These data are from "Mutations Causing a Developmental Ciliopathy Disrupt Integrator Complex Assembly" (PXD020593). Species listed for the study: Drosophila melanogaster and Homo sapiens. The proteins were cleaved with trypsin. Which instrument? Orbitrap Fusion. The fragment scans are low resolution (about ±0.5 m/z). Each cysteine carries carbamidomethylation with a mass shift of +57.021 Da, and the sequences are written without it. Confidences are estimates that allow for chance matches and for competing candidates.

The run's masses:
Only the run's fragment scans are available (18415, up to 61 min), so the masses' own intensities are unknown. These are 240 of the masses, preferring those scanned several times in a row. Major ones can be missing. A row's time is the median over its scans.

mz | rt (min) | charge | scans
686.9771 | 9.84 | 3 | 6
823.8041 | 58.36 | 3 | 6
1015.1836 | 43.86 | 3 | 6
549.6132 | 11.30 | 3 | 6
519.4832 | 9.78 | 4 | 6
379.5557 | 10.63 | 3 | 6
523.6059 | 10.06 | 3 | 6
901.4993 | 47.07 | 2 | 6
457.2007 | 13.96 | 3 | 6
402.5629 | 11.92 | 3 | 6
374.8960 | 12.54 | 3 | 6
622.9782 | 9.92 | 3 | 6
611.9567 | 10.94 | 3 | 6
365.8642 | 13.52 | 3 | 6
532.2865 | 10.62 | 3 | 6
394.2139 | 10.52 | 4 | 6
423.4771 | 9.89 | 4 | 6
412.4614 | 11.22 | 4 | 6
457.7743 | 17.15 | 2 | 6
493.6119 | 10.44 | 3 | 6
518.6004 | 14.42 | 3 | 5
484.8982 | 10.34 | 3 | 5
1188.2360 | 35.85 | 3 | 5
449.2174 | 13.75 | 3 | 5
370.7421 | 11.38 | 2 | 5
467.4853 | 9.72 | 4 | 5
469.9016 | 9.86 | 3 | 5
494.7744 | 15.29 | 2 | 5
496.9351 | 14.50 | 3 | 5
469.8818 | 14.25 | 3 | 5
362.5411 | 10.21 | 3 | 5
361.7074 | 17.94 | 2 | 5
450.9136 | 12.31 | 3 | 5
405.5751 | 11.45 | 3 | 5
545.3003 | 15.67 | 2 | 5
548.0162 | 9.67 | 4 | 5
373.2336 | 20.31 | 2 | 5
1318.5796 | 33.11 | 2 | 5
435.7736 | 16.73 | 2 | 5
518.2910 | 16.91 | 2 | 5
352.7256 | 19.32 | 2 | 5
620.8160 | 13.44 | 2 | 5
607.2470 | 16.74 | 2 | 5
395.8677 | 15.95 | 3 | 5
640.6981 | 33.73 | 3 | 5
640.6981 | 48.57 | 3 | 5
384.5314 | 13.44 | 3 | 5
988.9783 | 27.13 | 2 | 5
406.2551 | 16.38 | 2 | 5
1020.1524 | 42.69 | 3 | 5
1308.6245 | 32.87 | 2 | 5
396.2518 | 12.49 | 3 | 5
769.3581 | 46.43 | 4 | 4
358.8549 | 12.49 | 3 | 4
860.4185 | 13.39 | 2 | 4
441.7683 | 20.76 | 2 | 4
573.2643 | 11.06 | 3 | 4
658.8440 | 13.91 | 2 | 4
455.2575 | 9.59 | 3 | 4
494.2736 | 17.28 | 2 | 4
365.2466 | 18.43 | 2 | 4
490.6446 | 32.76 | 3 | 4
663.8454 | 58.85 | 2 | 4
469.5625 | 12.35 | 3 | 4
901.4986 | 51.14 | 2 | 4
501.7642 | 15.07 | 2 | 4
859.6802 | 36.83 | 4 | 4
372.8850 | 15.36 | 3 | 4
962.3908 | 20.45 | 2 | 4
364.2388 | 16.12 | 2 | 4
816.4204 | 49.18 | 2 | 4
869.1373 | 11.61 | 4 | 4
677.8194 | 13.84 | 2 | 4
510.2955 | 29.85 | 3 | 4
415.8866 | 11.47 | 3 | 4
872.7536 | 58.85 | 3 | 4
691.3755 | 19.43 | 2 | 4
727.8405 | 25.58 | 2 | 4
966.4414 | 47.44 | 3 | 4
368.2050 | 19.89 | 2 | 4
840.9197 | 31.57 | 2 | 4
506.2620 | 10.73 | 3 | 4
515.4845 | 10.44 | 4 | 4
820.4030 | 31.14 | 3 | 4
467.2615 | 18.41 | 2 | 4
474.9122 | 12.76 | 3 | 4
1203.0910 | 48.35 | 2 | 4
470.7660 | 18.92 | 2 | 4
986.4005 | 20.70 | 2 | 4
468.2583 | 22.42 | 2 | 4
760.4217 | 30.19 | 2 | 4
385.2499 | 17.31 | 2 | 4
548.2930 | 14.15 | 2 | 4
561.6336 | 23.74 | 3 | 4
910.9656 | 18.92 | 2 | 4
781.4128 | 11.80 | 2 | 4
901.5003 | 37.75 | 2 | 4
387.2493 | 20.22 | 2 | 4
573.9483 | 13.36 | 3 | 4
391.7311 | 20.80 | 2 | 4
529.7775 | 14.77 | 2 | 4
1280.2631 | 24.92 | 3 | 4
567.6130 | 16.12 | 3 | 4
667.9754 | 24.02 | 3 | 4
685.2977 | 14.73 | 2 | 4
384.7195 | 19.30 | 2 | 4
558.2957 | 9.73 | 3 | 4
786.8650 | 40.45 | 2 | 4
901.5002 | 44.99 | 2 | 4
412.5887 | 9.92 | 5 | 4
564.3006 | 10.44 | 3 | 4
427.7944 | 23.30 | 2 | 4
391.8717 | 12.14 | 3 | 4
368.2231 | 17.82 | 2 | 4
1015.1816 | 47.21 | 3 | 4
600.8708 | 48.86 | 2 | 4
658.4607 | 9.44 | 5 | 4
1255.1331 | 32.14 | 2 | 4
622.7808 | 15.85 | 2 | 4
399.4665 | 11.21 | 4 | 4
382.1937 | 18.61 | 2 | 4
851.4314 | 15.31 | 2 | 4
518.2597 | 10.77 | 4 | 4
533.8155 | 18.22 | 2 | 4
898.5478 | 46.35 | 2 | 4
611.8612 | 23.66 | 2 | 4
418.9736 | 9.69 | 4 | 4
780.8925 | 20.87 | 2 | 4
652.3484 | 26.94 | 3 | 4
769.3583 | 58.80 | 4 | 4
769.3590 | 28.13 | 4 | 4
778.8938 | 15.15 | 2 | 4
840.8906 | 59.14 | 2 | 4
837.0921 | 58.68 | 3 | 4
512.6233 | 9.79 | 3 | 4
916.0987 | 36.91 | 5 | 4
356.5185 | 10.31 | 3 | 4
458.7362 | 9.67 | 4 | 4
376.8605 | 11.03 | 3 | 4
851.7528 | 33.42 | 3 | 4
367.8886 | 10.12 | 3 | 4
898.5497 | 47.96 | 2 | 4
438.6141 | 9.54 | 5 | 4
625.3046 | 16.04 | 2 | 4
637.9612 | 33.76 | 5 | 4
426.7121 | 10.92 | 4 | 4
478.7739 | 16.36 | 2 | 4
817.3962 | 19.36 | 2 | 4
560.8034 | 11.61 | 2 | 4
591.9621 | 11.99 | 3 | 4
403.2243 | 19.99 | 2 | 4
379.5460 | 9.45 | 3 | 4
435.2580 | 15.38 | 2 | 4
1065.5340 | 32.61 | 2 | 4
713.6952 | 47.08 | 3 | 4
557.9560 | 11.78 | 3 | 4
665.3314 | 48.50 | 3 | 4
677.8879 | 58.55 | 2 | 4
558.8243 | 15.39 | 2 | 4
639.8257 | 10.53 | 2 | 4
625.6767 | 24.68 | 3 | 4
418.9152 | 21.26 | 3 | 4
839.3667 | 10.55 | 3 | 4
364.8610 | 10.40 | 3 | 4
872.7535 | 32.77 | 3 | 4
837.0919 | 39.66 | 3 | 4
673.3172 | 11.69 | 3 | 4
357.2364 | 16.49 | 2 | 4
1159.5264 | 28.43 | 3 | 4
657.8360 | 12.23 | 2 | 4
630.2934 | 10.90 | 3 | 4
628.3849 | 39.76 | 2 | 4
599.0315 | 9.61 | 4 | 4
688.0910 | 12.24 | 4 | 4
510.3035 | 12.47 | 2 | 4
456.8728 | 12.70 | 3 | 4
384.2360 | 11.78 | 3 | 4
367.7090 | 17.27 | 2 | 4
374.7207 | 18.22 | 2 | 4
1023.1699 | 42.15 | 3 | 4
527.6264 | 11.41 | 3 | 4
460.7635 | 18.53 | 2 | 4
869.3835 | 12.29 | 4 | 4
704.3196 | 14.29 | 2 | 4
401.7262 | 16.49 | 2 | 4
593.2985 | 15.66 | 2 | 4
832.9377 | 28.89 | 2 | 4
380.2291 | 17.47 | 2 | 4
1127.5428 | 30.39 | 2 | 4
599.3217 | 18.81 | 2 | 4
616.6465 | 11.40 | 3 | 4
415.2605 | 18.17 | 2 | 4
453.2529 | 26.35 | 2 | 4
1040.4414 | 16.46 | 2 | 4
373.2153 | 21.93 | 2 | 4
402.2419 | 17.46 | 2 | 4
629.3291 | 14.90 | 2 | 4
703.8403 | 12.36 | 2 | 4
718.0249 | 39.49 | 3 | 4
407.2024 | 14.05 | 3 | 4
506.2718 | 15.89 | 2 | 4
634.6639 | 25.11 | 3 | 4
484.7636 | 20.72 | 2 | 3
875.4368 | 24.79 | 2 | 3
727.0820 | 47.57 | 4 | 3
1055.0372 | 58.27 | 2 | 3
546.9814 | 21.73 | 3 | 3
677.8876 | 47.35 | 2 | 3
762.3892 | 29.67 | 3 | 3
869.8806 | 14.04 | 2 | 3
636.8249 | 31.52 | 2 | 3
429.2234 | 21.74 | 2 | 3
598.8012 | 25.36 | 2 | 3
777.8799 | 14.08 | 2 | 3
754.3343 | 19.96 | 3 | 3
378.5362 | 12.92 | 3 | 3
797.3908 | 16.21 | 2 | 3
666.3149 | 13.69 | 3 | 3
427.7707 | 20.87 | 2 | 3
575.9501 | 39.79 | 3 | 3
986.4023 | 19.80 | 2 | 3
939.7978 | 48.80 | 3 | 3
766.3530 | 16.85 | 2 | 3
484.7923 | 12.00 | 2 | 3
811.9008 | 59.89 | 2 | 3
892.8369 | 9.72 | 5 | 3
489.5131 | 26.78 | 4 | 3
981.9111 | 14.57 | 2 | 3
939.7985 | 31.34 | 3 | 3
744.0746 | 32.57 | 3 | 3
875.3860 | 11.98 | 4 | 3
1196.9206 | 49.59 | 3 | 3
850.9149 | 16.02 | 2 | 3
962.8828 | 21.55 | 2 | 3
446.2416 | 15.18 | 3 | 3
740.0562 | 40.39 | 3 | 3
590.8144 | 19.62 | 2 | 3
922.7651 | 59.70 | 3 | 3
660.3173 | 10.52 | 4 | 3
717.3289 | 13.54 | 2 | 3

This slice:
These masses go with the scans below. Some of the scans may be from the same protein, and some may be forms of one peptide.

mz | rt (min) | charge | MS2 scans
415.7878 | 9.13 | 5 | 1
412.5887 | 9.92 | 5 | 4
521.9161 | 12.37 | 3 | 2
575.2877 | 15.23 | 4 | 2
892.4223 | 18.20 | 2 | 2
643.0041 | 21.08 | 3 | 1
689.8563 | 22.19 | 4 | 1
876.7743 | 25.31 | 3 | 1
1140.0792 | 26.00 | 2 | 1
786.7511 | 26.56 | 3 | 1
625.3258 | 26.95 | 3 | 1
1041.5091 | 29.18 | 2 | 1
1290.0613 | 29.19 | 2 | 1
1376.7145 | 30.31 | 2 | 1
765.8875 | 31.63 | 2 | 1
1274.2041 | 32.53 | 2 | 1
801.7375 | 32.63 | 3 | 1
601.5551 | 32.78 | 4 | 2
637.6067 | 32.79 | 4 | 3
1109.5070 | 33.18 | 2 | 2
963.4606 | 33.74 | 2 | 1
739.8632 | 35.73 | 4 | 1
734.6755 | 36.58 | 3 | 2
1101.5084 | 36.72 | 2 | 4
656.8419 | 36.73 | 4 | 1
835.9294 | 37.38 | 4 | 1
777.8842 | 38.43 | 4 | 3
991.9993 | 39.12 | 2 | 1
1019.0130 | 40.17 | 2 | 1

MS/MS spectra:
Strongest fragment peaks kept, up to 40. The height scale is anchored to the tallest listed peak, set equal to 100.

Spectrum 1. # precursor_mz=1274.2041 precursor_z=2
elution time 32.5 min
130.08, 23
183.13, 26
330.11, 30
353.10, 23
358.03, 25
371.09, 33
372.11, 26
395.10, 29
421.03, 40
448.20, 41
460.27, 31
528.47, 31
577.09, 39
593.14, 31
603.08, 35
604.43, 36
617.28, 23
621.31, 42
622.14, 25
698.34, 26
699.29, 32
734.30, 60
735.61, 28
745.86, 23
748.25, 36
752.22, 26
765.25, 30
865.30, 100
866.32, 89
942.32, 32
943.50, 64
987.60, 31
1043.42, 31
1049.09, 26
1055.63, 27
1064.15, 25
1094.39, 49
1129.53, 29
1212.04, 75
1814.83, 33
Marked peaks:
  448.20 y4
  698.34 y6
  942.32 y8
  1064.15 y19(2+)
  421.03 b3
  621.31 b5
  734.30 b6
  865.30 b7
  130.08 y1-NH3
  603.08 b5-H2O
  1043.42 b9-H2O
  593.14 a5
What it could be:
#1 KYETVIMPVFGIQVPFHISTIK 90%
Source protein: FACT complex subunit spt16 (dre4, Q8IRG6)

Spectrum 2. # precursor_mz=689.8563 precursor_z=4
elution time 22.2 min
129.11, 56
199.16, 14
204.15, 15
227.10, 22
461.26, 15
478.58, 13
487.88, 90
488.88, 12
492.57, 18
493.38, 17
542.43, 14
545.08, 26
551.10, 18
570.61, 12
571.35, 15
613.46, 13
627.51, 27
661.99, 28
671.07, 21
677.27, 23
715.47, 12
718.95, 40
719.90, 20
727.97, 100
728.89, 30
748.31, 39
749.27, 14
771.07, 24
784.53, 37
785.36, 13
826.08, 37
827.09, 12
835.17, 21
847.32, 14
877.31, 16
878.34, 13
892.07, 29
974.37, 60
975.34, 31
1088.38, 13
Marked peaks:
  204.15 y2
  461.26 y4
  677.27 y6
  748.31 y7
  877.31 y8
  974.37 y9
  487.88 y9(2+)
  1088.38 y10
  847.32 b7
  542.43 b9(2+)
  671.07 b12(2+)
  727.97 b13(2+)
  784.53 b14(2+)
  835.17 b15(2+)
  892.07 b16(2+)
  129.11 y1-H2O
  661.99 b12-H2O(2+)
  718.95 b13-H2O(2+)
  826.08 b15-H2O(2+)
  627.51 b11(2+) or b17(3+)
  749.27 y7 M+1
  975.34 y9 M+1
What it could be:
#1 KNMVFNLHVGISNLTNPEATDKEGK 99%
Source protein: FACT complex subunit spt16 (dre4, Q8IRG6)

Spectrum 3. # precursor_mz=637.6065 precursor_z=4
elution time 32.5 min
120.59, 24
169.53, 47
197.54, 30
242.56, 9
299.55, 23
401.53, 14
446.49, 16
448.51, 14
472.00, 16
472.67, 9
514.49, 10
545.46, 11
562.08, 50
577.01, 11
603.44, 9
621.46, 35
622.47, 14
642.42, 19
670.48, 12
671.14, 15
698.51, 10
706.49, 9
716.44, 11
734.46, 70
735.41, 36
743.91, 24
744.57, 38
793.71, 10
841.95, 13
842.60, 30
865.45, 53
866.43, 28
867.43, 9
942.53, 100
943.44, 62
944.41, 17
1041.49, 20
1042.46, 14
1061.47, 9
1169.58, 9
The same neutral mass as scan 1, in a different charge state and at about the same time. Shared peaks include scan 1's b5, b6, b7, y4, y6 and y8.
Marked peaks:
  448.51 y4
  698.51 y6
  942.53 y8
  472.00 y8(2+)
  1041.49 y9
  1169.58 y10
  670.48 y12(2+)
  743.91 y13(2+)
  793.71 y14(2+)
  841.95 y15(2+)
  562.08 y15(3+)
  621.46 b5
  734.46 b6
  865.45 b7
  1061.47 b9
  603.44 b5-H2O
  716.44 b6-H2O
  706.49 a6
  622.47 b5 M+1
  735.41 b6 M+1
  866.43 b7 M+1
  943.44 y8 M+1
  1042.46 y9 M+1
What it could be:
#1 KYETVIMPVFGIQVPFHISTIK 99%
Source protein: FACT complex subunit spt16 (dre4, Q8IRG6)

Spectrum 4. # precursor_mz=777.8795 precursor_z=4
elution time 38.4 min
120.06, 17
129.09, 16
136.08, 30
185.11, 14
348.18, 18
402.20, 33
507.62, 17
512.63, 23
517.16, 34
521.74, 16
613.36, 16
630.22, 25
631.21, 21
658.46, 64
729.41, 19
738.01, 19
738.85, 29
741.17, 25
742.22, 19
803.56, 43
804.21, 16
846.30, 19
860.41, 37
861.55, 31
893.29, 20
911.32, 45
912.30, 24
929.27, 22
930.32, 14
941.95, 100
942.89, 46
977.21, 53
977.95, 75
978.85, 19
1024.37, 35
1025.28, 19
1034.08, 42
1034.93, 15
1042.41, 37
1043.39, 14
Marked peaks:
  402.20 y3
  517.16 y4
  630.22 y5
  846.30 y7
  658.46 y11(2+)
  803.56 y13(2+)
  860.41 y14(2+)
  941.95 y15(2+)
  977.95 y16(2+)
  1034.08 y17(2+)
  741.17 b6
  929.27 b8
  1042.41 b9
  521.74 b9(2+)
  911.32 b8-H2O
  1024.37 b9-H2O
  120.06 immonium F
  136.08 immonium Y
  912.30 b8-H2O M+1
  930.32 b8 M+1
  1025.28 b9-H2O M+1
  1043.39 b9 M+1
What it could be:
#1 FEHVDISTIIAYLMCPKDESEIN[Deamidated]NIR 95%
#2 FEHVDISTIIAYLMCPKDESEINN[Deamidated]IR 5%
Source protein: FACT complex subunit spt16 (dre4, Q8IRG6)

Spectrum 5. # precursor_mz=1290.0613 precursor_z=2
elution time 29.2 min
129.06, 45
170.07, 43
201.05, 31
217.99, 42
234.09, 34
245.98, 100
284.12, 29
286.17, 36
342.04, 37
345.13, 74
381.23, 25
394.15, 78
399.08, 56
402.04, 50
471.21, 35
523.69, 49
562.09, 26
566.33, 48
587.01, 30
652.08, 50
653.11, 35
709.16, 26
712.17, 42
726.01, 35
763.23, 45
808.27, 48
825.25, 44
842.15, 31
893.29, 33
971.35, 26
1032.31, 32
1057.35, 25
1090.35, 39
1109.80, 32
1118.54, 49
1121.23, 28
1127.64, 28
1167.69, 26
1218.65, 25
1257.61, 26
Marked peaks:
  234.09 y2
  394.15 y3
  652.08 y5
  893.29 y7
  1167.69 y20(2+)
  245.98 b2
  345.13 b3
  402.04 b4
  842.15 b8
  129.06 y1-H2O
  825.25 b8-NH3
  217.99 a2
What it could be:
#1 NMVGPEDVDETLQEEIQEECSK 90%
Source protein: Poly(U)-binding-splicing factor hfp (hfp, Q8T6B9)

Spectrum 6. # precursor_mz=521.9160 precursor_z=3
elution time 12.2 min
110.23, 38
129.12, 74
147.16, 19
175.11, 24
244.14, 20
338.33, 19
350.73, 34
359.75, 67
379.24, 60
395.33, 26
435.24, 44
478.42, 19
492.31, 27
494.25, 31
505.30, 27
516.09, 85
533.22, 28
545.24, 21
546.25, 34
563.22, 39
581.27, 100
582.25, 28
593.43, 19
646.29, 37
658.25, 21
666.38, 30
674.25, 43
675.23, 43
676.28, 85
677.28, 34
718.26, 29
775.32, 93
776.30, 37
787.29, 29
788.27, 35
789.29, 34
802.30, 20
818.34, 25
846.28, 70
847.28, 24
Marked peaks:
  175.11 y1
  379.24 y3
  494.25 y4
  581.27 y5
  718.26 y6
  359.75 y6(2+)
  395.33 y7(2+)
  533.22 b5
  646.29 b6
  775.32 b7
  846.28 b8
  492.31 b9(2+)
  593.43 b11(2+)
  129.12 a1
  505.30 a5
  582.25 y5 M+1
  776.30 b7 M+1
  847.28 b8 M+1
What it could be:
#1 RMTGSLEAHSN[Deamidated]GFR 99%
Source protein: FACT complex subunit spt16 (dre4, Q8IRG6)

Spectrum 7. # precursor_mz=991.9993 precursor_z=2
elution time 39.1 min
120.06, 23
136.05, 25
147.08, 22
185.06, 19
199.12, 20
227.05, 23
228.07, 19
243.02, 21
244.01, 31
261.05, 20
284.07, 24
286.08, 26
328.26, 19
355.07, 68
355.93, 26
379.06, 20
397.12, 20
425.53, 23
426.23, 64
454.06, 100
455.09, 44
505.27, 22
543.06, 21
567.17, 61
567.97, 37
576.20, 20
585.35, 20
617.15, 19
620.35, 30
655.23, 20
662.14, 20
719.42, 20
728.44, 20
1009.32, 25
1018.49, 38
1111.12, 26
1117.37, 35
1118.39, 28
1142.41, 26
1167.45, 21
Marked peaks:
  147.08 y1
  244.01 y2
  505.27 y5
  620.35 y6
  719.42 y7
  1117.37 y11
  355.07 b4
  454.06 b5
  567.17 b6
  227.05 y2-NH3
  662.14 b7-H2O
  426.23 a5
  1118.39 y11 M+1
What it could be:
#1 [Gln->pyro-Glu]-QAGDVILDAGDILVDSSSPK 90%
Source protein: Heat shock factor protein (Hsf, P22813)

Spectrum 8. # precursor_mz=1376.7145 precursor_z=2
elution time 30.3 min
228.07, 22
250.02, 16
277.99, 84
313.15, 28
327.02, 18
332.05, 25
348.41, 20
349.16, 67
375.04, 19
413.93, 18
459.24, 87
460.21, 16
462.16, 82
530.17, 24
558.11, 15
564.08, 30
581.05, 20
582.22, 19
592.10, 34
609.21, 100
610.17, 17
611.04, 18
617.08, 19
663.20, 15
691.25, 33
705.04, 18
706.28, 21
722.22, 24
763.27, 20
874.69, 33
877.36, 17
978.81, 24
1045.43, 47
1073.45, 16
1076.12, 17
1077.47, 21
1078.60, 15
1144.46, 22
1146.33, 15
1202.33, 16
Marked peaks:
  459.24 y4
  691.25 y6
  1045.43 y10
  1146.33 y22(2+)
  277.99 b2
  349.16 b3
  462.16 b4
  609.21 b5
  722.22 b6
  332.05 b3-NH3
  592.10 b5-NH3
  1077.47 b10-NH3
  250.02 a2
  877.36 y8 or b8-NH3
  460.21 y4 M+1
  610.17 b5 M+1
  1078.60 b10-NH3 M+1
What it could be:
#1 NYALFIGDTVLVGEQSPASVMTPSKK 90%
Source protein: FACT complex subunit spt16 (dre4, Q8IRG6)

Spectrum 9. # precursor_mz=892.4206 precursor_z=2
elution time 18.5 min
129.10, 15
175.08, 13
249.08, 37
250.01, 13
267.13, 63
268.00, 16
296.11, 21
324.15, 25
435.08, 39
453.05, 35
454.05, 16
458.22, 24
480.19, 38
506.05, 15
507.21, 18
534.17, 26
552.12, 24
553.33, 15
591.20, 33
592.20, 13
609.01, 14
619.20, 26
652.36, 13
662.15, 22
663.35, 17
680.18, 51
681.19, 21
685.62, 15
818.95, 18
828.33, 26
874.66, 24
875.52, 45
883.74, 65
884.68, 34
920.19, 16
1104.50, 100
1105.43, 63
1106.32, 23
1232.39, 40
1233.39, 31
Marked peaks:
  175.08 y1
  507.21 y4
  920.19 y8
  1104.50 y10
  1232.39 y12
  828.33 y16(2+)
  267.13 b2
  324.15 b3
  453.05 b4
  552.12 b5
  609.01 b6
  680.18 b7
  818.95 y16-H2O(2+)
  249.08 b2-H2O
  435.08 b4-H2O
  534.17 b5-H2O
  591.20 b6-H2O
  662.15 b7-H2O
  296.11 a3
  652.36 a7
  883.74 p-H2O(2+)
  592.20 b6-H2O M+1
  681.19 b7 M+1
  1105.43 y10 M+1
  1233.39 y12 M+1
What it could be:
#1 EHGEVGAPSANLN[Deamidated]NAFR 70%
#2 EHGEVGAPSAN[Deamidated]LNNAFR 20%
Source protein: FACT complex subunit spt16 (dre4, Q8IRG6)

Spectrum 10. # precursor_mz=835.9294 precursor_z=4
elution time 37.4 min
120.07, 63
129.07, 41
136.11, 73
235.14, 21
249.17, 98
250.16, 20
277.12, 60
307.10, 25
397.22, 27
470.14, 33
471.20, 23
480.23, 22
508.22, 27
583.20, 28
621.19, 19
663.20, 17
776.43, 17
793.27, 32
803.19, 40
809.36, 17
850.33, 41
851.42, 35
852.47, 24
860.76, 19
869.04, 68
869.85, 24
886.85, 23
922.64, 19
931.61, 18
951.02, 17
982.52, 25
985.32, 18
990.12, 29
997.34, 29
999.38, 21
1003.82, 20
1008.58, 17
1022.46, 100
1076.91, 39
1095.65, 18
Marked peaks:
  307.10 y2
  470.14 y3
  583.20 y4
  793.27 y6
  397.22 y6(2+)
  850.33 y7
  997.34 y8
  886.85 y15(2+)
  1008.58 y17(2+)
  1022.46 y27(3+)
  277.12 b2
  663.20 b12(2+)
  129.07 y1-H2O
  990.12 b18-H2O(2+)
  249.17 a2
  999.38 b18(2+) or y17-H2O(2+)
  120.07 immonium F
  136.11 immonium Y
What it could be:
#1 IYVASIHPDLSEEDIKSVFEAFGPILYCK 90%
Source protein: Poly(U)-binding-splicing factor hfp (hfp, Q8T6B9)

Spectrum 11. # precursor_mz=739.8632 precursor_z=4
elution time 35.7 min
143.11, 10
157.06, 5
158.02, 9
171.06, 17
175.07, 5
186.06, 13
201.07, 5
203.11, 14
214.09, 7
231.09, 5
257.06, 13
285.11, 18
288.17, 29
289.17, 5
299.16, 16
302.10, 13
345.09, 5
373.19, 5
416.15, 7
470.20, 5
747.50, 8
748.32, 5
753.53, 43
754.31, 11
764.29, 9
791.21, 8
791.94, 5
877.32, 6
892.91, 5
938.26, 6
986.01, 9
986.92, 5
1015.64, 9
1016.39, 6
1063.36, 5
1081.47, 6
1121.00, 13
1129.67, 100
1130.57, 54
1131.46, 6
Marked peaks:
  175.07 y1
  288.17 y2
  764.29 y6
  877.32 y7
  1063.36 y8
  892.91 y14(2+)
  1015.64 y16(2+)
  1081.47 y17(2+)
  1129.67 y18(2+)
  753.53 y18(3+)
  791.21 y19(3+)
  171.06 b2
  302.10 b3
  157.06 y1-H2O
  158.02 y1-NH3
  143.11 a2
  373.19 a4
  1121.00 y18-NH3(2+) or y18-H2O(2+)
What it could be:
#1 VAMVNAIPMNMLDHVKEWLNSCDIR 99%
Source protein: FACT complex subunit spt16 (dre4, Q8IRG6)

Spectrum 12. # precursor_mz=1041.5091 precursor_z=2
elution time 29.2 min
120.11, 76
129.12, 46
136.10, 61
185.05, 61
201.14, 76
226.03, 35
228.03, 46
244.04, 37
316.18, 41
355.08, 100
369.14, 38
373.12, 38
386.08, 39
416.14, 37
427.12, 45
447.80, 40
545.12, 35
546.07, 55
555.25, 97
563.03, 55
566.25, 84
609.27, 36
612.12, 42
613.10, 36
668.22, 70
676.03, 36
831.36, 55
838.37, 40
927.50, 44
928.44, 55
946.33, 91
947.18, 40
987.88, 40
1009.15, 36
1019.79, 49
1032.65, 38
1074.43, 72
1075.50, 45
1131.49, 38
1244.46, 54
Marked peaks:
  838.37 y8
  355.08 b3
  555.25 b5
  668.22 b6
  831.36 b7
  946.33 b8
  1074.43 b9
  1131.49 b10
  1244.46 b11
  928.44 b8-H2O
  129.12 a1
  228.03 a2
  1032.65 p-H2O(2+)
  120.11 immonium F
  136.10 immonium Y
  947.18 b8 M+1
  1075.50 b9 M+1
What it could be:
#1 RVVAELYDQGIFDQGDLSG 98%
Source protein: Poly(U)-binding-splicing factor hfp (hfp, Q8T6B9)

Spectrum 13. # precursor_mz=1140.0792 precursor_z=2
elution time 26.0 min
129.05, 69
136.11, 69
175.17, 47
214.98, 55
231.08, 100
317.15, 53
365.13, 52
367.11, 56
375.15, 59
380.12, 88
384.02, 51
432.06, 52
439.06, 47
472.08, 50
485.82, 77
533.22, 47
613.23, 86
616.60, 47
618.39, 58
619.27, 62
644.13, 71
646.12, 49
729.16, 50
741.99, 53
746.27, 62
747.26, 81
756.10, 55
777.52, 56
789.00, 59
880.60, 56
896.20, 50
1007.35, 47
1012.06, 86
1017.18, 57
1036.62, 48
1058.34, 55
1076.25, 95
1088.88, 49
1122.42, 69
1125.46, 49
Marked peaks:
  317.15 y3
  432.06 y4
  533.22 y5
  747.26 y7
  1007.35 y18(2+)
  1076.25 y19(2+)
  365.13 b3
  129.05 y1-H2O
  136.11 immonium Y
What it could be:
#1 KHVDVQFYTEVGEITTDLGK 90%
Source protein: FACT complex subunit spt16 (dre4, Q8IRG6)

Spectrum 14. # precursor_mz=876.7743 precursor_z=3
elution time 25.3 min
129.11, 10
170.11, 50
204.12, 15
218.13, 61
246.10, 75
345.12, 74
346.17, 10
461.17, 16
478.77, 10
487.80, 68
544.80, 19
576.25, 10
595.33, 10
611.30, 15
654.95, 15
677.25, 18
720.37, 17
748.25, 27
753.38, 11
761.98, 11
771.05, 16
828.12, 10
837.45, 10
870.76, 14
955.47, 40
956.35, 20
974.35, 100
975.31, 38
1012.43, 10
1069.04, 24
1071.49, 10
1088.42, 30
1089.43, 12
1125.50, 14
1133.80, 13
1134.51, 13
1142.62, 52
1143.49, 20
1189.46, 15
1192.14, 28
Relative to scan 2, this peptide measures about 128.10 Da lighter. Shared peaks include scan 2's y2, y4, y6, y7, y9, y9(2+) and y10. Moved by the same mass, divided by the ion's charge: that scan's b14(2+) to 720.37 (b13(2+) here), b15(2+) to 771.05 (b14(2+) here).
Marked peaks:
  204.12 y2
  461.17 y4
  576.25 y5
  677.25 y6
  748.25 y7
  974.35 y9
  487.80 y9(2+)
  1088.42 y10
  544.80 y10(2+)
  1189.46 y11
  595.33 y11(2+)
  837.45 y16(2+)
  1069.04 y20(2+)
  1142.62 y21(2+)
  1192.14 y22(2+)
  246.10 b2
  345.12 b3
  1012.43 b9
  1125.50 b10
  720.37 b13(2+)
  771.05 b14(2+)
  129.11 y1-H2O
  1071.49 y10-NH3
  654.95 b12-H2O(2+)
  218.13 a2
  761.98 b14-H2O(2+) or y21(3+)
  828.12 b15(2+) or b23(3+)
  955.47 y18(2+) or b8
  870.76 p-H2O(3+)
  975.31 y9 M+1
  1089.43 y10 M+1
What it could be:
#1 NMVFNLHVGISNLTNPEATDKEGK 99%
Source protein: FACT complex subunit spt16 (dre4, Q8IRG6)

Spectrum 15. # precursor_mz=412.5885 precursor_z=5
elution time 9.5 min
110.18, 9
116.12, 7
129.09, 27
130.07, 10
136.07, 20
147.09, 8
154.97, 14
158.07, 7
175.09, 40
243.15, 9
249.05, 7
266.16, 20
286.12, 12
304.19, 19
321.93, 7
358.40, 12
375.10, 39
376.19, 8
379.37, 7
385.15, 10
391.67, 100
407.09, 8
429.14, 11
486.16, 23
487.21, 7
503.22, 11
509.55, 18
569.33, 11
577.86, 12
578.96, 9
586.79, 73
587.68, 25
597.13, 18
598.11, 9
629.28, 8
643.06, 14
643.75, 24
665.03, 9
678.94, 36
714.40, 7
Marked peaks:
  175.09 y1
  304.19 y2
  375.10 y3
  503.22 y4
  509.55 y13(3+)
  266.16 b2
  586.79 b9(2+)
  391.67 b9(3+)
  643.75 b10(2+)
  678.94 b11(2+)
  714.40 b12(2+)
  158.07 y1-NH3
  286.12 y2-H2O
  486.16 y4-NH3
  249.05 b2-NH3
  385.15 b3-H2O
  577.86 b9-H2O(2+)
  376.19 y3 M+1
  487.21 y4-NH3 M+1
What it could be:
#1 HQHMHDRDDLAAEQAER 99%
Source protein: FACT complex subunit spt16 (dre4, Q8IRG6)

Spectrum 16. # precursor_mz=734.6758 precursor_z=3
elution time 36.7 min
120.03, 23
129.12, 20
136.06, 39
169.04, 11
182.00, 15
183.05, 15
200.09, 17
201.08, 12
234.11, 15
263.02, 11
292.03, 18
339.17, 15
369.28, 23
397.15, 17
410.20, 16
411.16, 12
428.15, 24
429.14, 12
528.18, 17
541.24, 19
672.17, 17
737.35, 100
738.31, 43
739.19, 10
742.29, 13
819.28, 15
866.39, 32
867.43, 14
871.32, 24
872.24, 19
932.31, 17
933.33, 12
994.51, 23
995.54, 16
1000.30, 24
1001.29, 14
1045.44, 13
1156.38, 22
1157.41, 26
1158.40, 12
Marked peaks:
  234.11 y2
  397.15 y3
  528.18 y4
  742.29 y6
  871.32 y7
  1000.30 y8
  1156.38 y10
  129.12 y1-H2O
  541.24 y9-H2O(2+)
  200.09 a2
  136.06 immonium Y
  1001.29 y8 M+1
What it could be:
#1 NLDCIMSIVGVEEDVMYSK 90%
Source protein: FACT complex subunit spt16 (dre4, Q8IRG6)

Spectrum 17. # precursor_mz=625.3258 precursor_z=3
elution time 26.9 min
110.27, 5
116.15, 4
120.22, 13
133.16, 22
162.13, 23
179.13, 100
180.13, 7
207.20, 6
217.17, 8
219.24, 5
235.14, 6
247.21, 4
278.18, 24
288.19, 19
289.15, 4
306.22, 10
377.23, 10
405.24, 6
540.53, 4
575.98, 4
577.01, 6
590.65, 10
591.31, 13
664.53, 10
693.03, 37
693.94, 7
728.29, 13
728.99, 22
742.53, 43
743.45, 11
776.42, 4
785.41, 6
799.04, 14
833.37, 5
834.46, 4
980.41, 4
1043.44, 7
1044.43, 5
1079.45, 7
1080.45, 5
Marked peaks:
  179.13 y1
  278.18 y2
  785.41 y14(2+)
  235.14 b2
  306.22 b3
  405.24 b4
  591.31 b6
  833.37 b8
  1043.44 b10
  590.65 b11(2+)
  664.53 b12(2+)
  693.03 b13(2+)
  742.53 b14(2+)
  799.04 b15(2+)
  217.17 b2-H2O
  288.19 b3-H2O
  207.20 a2
  377.23 a4
  120.22 immonium F
  1044.43 b10 M+1
What it could be:
#1 FSAVADKNPLHFGVIVC 99%
Source protein: FACT complex subunit spt16 (dre4, Q8IRG6)

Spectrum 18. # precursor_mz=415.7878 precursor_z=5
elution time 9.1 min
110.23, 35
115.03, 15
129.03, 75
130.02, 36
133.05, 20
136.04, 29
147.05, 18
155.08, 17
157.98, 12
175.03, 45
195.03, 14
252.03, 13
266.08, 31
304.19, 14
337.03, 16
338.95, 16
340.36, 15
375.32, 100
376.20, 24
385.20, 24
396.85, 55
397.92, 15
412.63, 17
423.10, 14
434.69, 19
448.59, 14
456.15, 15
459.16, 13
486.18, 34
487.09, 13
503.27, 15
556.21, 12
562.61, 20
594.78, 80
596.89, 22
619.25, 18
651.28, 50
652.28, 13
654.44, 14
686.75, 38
Against scan 15, this peptide measures about 16.00 Da heavier. Recurring here: that scan's b2, y1, y2 and y4. Moved by the same mass, divided by the ion's charge: scan 15's b9(2+) to 594.78, b9(3+) to 396.85, b10(2+) to 651.28, b11(2+) to 686.75.
Marked peaks:
  175.03 y1
  304.19 y2
  503.27 y4
  266.08 b2
  594.78 b9(2+)
  396.85 b9(3+)
  651.28 b10(2+)
  434.69 b10(3+)
  686.75 b11(2+)
  157.98 y1-NH3
  385.20 b3-H2O
  375.32 y3 or a3
  110.23 immonium H
What it could be:
#1 HQHM[Oxidation]HDRDDLAAEQAER 99%
Source protein: FACT complex subunit spt16 (dre4, Q8IRG6)

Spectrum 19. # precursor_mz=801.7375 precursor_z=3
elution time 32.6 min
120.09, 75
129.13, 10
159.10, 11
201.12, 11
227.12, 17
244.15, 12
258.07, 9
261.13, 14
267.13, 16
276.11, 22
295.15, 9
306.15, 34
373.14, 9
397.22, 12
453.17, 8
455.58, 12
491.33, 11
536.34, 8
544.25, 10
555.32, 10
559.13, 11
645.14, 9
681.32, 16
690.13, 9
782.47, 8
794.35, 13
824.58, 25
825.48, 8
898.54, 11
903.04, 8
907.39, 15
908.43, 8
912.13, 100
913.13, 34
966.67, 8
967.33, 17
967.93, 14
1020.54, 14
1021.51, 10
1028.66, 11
Marked peaks:
  397.22 y3
  544.25 y4
  681.32 y5
  794.35 y6
  907.39 y7
  1020.54 y8
  912.13 y15(2+)
  159.10 b2
  306.15 b3
  453.17 b4
  129.13 y1-H2O
  903.04 y15-H2O(2+)
  120.09 immonium F
  908.43 y7 M+1
  1021.51 y8 M+1
What it could be:
#1 SAFFQPCDGEMIILLHFHLK 99%
Source protein: FACT complex subunit spt16 (dre4, Q8IRG6)

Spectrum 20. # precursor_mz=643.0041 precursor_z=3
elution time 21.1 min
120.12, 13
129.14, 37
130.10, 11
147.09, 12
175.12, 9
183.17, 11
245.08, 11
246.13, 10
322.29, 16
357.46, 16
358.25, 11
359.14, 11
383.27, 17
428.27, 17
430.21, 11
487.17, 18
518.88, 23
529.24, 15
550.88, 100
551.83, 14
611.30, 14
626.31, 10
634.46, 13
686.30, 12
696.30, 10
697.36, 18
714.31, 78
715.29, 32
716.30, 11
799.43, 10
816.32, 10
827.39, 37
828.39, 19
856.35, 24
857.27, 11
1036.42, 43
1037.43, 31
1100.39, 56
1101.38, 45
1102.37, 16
Marked peaks:
  147.09 y1
  246.13 y2
  383.27 y3
  611.30 y5
  856.35 y7
  1100.39 y9
  550.88 y9(2+)
  430.21 b4
  529.24 b5
  322.29 b6(2+)
  714.31 b7
  827.39 b8
  129.14 y1-H2O
  626.31 b6-NH3
  696.30 b7-H2O
  697.36 b7-NH3
  686.30 a7
  828.39 b8 M+1
  857.27 y7 M+1
  1101.38 y9 M+1
What it could be:
#1 KVAMVNAIPM[Oxidation]NMLDHVK 80%
#2 KVAMVNAIPMNM[Oxidation]LDHVK 15%
Source protein: FACT complex subunit spt16 (dre4, Q8IRG6)

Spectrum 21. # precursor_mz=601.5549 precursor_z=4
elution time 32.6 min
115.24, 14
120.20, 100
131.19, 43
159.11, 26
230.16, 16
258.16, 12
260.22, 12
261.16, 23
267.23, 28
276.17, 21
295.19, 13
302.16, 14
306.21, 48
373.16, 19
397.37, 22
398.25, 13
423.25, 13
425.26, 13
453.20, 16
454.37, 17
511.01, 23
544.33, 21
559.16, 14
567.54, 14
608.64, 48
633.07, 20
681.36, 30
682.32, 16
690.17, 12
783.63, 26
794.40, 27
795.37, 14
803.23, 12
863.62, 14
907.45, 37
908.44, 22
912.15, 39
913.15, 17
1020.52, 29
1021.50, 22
Same neutral mass as scan 19, at another charge and at about the same time. Recurring here: scan 19's b4, y3, y4, y5, y6, y7, y8 and y15(2+).
Marked peaks:
  260.22 y2
  397.37 y3
  544.33 y4
  681.36 y5
  794.40 y6
  907.45 y7
  454.37 y7(2+)
  1020.52 y8
  511.01 y8(2+)
  567.54 y9(2+)
  633.07 y10(2+)
  783.63 y13(2+)
  863.62 y14(2+)
  912.15 y15(2+)
  608.64 y15(3+)
  159.11 b2
  306.21 b3
  453.20 b4
  131.19 a2
  425.26 a4
  120.20 immonium F
  682.32 y5 M+1
  795.37 y6 M+1
  908.44 y7 M+1
  1021.50 y8 M+1
What it could be:
#1 SAFFQPCDGEMIILLHFHLK 99%
Source protein: FACT complex subunit spt16 (dre4, Q8IRG6)

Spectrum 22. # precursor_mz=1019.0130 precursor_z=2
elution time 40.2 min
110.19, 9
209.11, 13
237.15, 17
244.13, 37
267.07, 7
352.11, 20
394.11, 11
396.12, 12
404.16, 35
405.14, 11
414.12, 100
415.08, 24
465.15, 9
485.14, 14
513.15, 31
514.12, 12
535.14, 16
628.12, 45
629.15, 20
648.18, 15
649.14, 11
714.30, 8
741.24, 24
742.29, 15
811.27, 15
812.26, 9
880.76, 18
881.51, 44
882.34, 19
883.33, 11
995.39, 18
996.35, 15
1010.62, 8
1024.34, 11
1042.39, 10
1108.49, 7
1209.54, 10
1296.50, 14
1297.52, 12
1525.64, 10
Marked peaks:
  244.13 y2
  404.16 y3
  535.14 y4
  648.18 y5
  811.27 y6
  882.34 y7
  995.39 y8
  1108.49 y9
  1209.54 y10
  1296.50 y11
  880.76 y15(2+)
  414.12 b3
  513.15 b4
  628.12 b5
  741.24 b6
  465.15 b8(2+)
  1042.39 b9
  396.12 b3-H2O
  1024.34 b9-H2O
  485.14 a4
  1010.62 p-NH3(2+)
  405.14 y3 M+1
  415.08 b3 M+1
  514.12 b4 M+1
  629.15 b5 M+1
  742.29 b6 M+1
  812.26 y6 M+1
  883.33 y7 M+1
  1297.52 y11 M+1
What it could be:
#1 FEHVDISTIIAYLMCPK 99%
Source protein: FACT complex subunit spt16 (dre4, Q8IRG6)

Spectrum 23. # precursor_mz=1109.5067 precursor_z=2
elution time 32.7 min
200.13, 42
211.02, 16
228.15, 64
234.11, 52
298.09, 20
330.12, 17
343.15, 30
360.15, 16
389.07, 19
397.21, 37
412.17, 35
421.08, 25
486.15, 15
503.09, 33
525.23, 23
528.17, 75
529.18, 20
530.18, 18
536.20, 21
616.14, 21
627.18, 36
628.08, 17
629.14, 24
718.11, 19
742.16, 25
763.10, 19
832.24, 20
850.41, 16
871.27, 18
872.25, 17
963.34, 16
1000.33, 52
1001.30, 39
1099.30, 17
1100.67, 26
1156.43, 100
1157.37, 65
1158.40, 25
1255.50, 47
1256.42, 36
Against scan 16, the neutral mass is about 15.99 Da heavier. The peaks in common include that scan's y2, y3, y4, y6, y7, y8 and y10.
Marked peaks:
  234.11 y2
  397.21 y3
  528.17 y4
  627.18 y5
  742.16 y6
  871.27 y7
  1000.33 y8
  1099.30 y9
  1156.43 y10
  1255.50 y11
  228.15 b2
  343.15 b3
  503.09 b4
  616.14 b5
  763.10 b6
  850.41 b7
  963.34 b8
  211.02 b2-NH3
  486.15 b4-NH3
  832.24 b7-H2O
  200.13 a2
  1100.67 p-H2O(2+)
  529.18 y4 M+1
  628.08 y5 M+1
  1001.30 y8 M+1
  1157.37 y10 M+1
  1256.42 y11 M+1
What it could be:
#1 NLDCIM[Oxidation]SIVGVEEDVMYSK 99%
Source protein: FACT complex subunit spt16 (dre4, Q8IRG6)

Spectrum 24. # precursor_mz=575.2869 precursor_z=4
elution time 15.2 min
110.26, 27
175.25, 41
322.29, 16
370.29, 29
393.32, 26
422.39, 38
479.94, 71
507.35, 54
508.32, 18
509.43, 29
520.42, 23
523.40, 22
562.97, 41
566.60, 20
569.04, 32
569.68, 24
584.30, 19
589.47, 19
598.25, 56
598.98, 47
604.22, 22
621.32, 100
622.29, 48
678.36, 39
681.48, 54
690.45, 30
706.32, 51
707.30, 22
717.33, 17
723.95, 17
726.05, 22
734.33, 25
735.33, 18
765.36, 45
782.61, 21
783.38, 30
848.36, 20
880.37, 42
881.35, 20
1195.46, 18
Marked peaks:
  175.25 y1
  322.29 y2
  393.32 y3
  507.35 y4
  621.32 y5
  734.33 y6
  848.36 y7
  782.61 b7
  562.97 b11(2+)
  1195.46 b12
  690.45 b14(2+)
  726.05 b15(2+)
  604.22 y5-NH3
  370.29 b4-H2O
  681.48 b14-H2O(2+)
  598.25 b12(2+) or b18(3+)
  110.26 immonium H
  508.32 y4 M+1
  622.29 y5 M+1
What it could be:
#1 SSNVKEHGEVGAPSANLNNAFR 99%
Source protein: FACT complex subunit spt16 (dre4, Q8IRG6)

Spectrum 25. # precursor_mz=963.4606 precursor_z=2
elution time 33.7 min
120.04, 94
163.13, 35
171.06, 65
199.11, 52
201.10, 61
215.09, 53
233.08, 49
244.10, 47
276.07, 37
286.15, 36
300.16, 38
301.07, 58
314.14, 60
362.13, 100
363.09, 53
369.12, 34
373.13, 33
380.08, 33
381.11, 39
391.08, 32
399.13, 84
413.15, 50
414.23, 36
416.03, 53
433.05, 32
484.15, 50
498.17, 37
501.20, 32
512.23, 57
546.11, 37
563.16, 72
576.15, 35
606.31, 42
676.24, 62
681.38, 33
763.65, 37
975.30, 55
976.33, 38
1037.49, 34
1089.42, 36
Relative to scan 12, this peptide measures about 156.10 Da lighter. Shifted by that mass: that scan's b3 to 199.11 (b2 here), b5 to 399.13 (b4 here), b6 to 512.23 (b5 here), b10 to 975.30 (b9 here).
Marked peaks:
  163.13 y2
  276.07 y3
  391.08 y4
  576.15 y6
  199.11 b2
  399.13 b4
  512.23 b5
  975.30 b9
  381.11 b4-H2O
  171.06 a2
  120.04 immonium F
  976.33 b9 M+1
What it could be:
#1 VVAELYDQGIFDQGDLSG 90%
Source protein: Poly(U)-binding-splicing factor hfp (hfp, Q8T6B9)

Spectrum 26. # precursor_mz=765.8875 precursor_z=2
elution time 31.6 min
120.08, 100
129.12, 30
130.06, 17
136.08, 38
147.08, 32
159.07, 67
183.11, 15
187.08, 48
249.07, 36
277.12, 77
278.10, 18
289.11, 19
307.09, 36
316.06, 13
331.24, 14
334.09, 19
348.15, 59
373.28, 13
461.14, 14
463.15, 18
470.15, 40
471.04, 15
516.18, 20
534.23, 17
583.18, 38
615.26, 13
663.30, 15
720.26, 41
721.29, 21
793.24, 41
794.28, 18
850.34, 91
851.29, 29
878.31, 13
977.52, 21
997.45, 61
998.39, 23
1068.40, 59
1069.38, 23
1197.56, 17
Compared with scan 10, the neutral mass is about 1809.93 Da lighter. Shared peaks include scan 10's y2, y3, y4, y6, y7 and y8.
Marked peaks:
  147.08 y1
  307.09 y2
  470.15 y3
  583.18 y4
  793.24 y6
  850.34 y7
  997.45 y8
  1068.40 y9
  1197.56 y10
  187.08 b2
  334.09 b3
  463.15 b4
  534.23 b5
  129.12 y1-H2O
  289.11 y2-H2O
  316.06 b3-H2O
  516.18 b5-H2O
  663.30 b6-H2O
  720.26 b7-H2O
  159.07 a2
  120.08 immonium F
  136.08 immonium Y
  471.04 y3 M+1
  721.29 b7-H2O M+1
  794.28 y6 M+1
  851.29 y7 M+1
  998.39 y8 M+1
  1069.38 y9 M+1
What it could be:
#1 SVFEAFGPILYCK 99%
Source protein: Poly(U)-binding-splicing factor hfp (hfp, Q8T6B9)

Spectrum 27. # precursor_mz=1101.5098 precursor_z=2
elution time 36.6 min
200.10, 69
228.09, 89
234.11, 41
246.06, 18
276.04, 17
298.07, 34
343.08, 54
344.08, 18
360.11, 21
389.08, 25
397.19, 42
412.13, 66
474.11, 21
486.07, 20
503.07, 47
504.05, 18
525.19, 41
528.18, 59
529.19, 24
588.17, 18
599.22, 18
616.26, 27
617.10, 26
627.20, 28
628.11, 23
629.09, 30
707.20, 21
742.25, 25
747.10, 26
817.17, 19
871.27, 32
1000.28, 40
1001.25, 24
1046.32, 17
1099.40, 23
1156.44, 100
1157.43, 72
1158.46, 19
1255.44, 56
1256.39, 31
The same neutral mass as scan 16, at another charge and at about the same time. The peaks in common include that scan's y2, y3, y4, y6, y7, y8 and y10.
Marked peaks:
  234.11 y2
  397.19 y3
  528.18 y4
  627.20 y5
  742.25 y6
  871.27 y7
  1000.28 y8
  1099.40 y9
  1156.44 y10
  1255.44 y11
  228.09 b2
  343.08 b3
  503.07 b4
  616.26 b5
  747.10 b6
  1046.32 b9
  486.07 b4-NH3
  599.22 b5-NH3
  817.17 b7-NH3
  200.10 a2
  588.17 a5
  504.05 b4 M+1
  529.19 y4 M+1
  1001.25 y8 M+1
  1157.43 y10 M+1
  1256.39 y11 M+1
What it could be:
#1 NLDCIMSIVGVEEDVMYSK 99%
Source protein: FACT complex subunit spt16 (dre4, Q8IRG6)

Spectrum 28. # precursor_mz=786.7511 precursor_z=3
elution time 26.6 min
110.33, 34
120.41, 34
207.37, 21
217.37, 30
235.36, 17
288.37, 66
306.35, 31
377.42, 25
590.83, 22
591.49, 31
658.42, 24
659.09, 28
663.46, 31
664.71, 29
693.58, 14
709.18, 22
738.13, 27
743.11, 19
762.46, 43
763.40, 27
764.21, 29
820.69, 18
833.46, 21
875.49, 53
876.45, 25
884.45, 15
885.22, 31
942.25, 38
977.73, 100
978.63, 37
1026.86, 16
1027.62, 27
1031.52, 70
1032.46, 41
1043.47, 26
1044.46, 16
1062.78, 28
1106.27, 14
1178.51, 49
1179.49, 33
Compared with scan 17, the neutral mass is about 484.28 Da heavier. Shared peaks include that scan's b2, b3, b8, b10, b11(2+) and b12(2+). Moved by the same mass: scan 17's y1 to 663.46 (y6 here), y2 to 762.46 (y7 here).
Marked peaks:
  663.46 y6
  762.46 y7
  875.49 y8
  1031.52 y10
  1178.51 y11
  658.42 y12(2+)
  820.69 y15(2+)
  884.45 y16(2+)
  942.25 y17(2+)
  977.73 y18(2+)
  1062.78 y20(2+)
  709.18 y20(3+)
  1106.27 y21(2+)
  738.13 y21(3+)
  235.36 b2
  306.35 b3
  833.46 b8
  1043.47 b10
  590.83 b11(2+)
  664.71 b12(2+)
  110.33 immonium H
  876.45 y8 M+1
  1032.46 y10 M+1
  1044.46 b10 M+1
  1179.49 y11 M+1
What it could be:
#1 FSAVADKNPLHFGVIVCSLGAR 99%
Source protein: FACT complex subunit spt16 (dre4, Q8IRG6)

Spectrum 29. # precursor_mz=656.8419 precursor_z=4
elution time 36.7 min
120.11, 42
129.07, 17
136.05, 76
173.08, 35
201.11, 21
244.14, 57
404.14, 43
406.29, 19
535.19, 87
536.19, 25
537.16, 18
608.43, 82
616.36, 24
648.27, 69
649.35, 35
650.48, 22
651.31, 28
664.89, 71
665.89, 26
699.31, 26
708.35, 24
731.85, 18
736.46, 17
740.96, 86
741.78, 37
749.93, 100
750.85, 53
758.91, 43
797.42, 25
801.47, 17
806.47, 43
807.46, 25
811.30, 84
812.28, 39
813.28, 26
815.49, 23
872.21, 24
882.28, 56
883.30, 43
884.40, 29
Compared with scan 22, the neutral mass is about 587.33 Da heavier. Recurring here: that scan's y2, y3, y4, y5, y6 and y7. Moved by the same mass, divided by the ion's charge: scan 22's b8(2+) to 758.91 (b14(2+) here).
Marked peaks:
  244.14 y2
  404.14 y3
  535.19 y4
  648.27 y5
  811.30 y6
  406.29 y6(2+)
  882.28 y7
  201.11 b2
  608.43 b11(2+)
  664.89 b12(2+)
  708.35 b13(2+)
  758.91 b14(2+)
  815.49 b15(2+)
  129.07 y1-H2O
  699.31 b13-H2O(2+)
  173.08 a2
  120.11 immonium F
  136.05 immonium Y
  536.19 y4 M+1
  649.35 y5 M+1
  812.28 y6 M+1
What it could be:
#1 SLTASKFEHVDISTIIAYLMCPK 99%
Source protein: FACT complex subunit spt16 (dre4, Q8IRG6)

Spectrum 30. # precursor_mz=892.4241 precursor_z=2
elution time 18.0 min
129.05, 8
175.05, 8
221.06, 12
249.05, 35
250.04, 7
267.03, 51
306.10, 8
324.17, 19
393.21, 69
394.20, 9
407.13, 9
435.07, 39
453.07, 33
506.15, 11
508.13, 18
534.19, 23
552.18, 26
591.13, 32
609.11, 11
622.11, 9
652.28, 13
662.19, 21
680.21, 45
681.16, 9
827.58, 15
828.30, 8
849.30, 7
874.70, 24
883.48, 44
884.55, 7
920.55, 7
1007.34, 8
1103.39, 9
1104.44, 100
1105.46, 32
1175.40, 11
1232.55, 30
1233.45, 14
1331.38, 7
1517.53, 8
Marked peaks:
  175.05 y1
  393.21 y3
  508.13 y4
  622.11 y5
  849.30 y7
  920.55 y8
  1007.34 y9
  1104.44 y10
  1175.40 y11
  1232.55 y12
  1517.53 y15
  828.30 y16(2+)
  267.03 b2
  324.17 b3
  453.07 b4
  552.18 b5
  609.11 b6
  680.21 b7
  249.05 b2-H2O
  306.10 b3-H2O
  435.07 b4-H2O
  534.19 b5-H2O
  591.13 b6-H2O
  662.19 b7-H2O
  652.28 a7
  883.48 p-H2O(2+)
  394.20 y3 M+1
  681.16 b7 M+1
  1105.46 y10 M+1
  1233.45 y12 M+1
What it could be:
#1 EHGEVGAPSANLNN[Deamidated]AFR 95%
Source protein: FACT complex subunit spt16 (dre4, Q8IRG6)

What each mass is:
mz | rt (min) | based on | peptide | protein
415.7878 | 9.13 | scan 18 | HQHM[Oxidation]HDRDDLAAEQAER | dre4
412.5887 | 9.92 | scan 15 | HQHMHDRDDLAAEQAER | dre4
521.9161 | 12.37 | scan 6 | RMTGSLEAHSN[Deamidated]GFR | dre4
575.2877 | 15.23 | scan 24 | SSNVKEHGEVGAPSANLNNAFR | dre4
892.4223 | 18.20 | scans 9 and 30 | EHGEVGAPSANLNN[Deamidated]AFR | dre4
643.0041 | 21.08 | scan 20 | KVAMVNAIPM[Oxidation]NMLDHVK (site uncertain) | dre4
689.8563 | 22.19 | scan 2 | KNMVFNLHVGISNLTNPEATDKEGK | dre4
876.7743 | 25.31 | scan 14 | NMVFNLHVGISNLTNPEATDKEGK | dre4
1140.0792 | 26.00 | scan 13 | KHVDVQFYTEVGEITTDLGK | dre4
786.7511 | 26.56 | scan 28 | FSAVADKNPLHFGVIVCSLGAR | dre4
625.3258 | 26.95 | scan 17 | FSAVADKNPLHFGVIVC | dre4
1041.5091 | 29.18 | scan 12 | RVVAELYDQGIFDQGDLSG | hfp
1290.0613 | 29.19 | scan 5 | NMVGPEDVDETLQEEIQEECSK | hfp
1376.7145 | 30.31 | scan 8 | NYALFIGDTVLVGEQSPASVMTPSKK | dre4
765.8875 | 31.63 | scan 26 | SVFEAFGPILYCK | hfp
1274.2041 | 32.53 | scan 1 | KYETVIMPVFGIQVPFHISTIK | dre4
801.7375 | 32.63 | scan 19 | SAFFQPCDGEMIILLHFHLK | dre4
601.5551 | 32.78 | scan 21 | SAFFQPCDGEMIILLHFHLK | dre4
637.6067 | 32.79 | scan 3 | KYETVIMPVFGIQVPFHISTIK | dre4
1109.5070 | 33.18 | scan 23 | NLDCIM[Oxidation]SIVGVEEDVMYSK | dre4
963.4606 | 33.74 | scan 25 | VVAELYDQGIFDQGDLSG | hfp
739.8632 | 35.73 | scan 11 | VAMVNAIPMNMLDHVKEWLNSCDIR | dre4
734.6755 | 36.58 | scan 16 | NLDCIMSIVGVEEDVMYSK | dre4
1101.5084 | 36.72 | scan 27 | NLDCIMSIVGVEEDVMYSK | dre4
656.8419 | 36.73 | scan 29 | SLTASKFEHVDISTIIAYLMCPK | dre4
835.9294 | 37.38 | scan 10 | IYVASIHPDLSEEDIKSVFEAFGPILYCK | hfp
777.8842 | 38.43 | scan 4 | FEHVDISTIIAYLMCPKDESEIN[Deamidated]NIR (site uncertain) | dre4
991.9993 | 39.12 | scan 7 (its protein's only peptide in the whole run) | [Gln->pyro-Glu]-QAGDVILDAGDILVDSSSPK | Hsf (rests on one peptide)
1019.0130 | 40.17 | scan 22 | FEHVDISTIIAYLMCPK | dre4

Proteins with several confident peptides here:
- Scans 1, 2, 3, 4, 6, 8, 9, 11, 13, 14, 15, 16, 17, 18, 19, 20, 21, 22, 23, 24, 27, 28, 29 and 30: 18 peptides of FACT complex subunit spt16 (dre4, Q8IRG6). These scans cover residues 35-53, 154-185, 258-279, 374-424, 540-561, 608-629, 681-694, 712-731, 740-776 and 873-898 of its 1083 residues.
- Scans 5, 10, 12, 25 and 26: 5 peptides of Poly(U)-binding-splicing factor hfp (hfp, Q8T6B9). These scans cover residues 229-257, 543-564 and 619-637 of its 637 residues.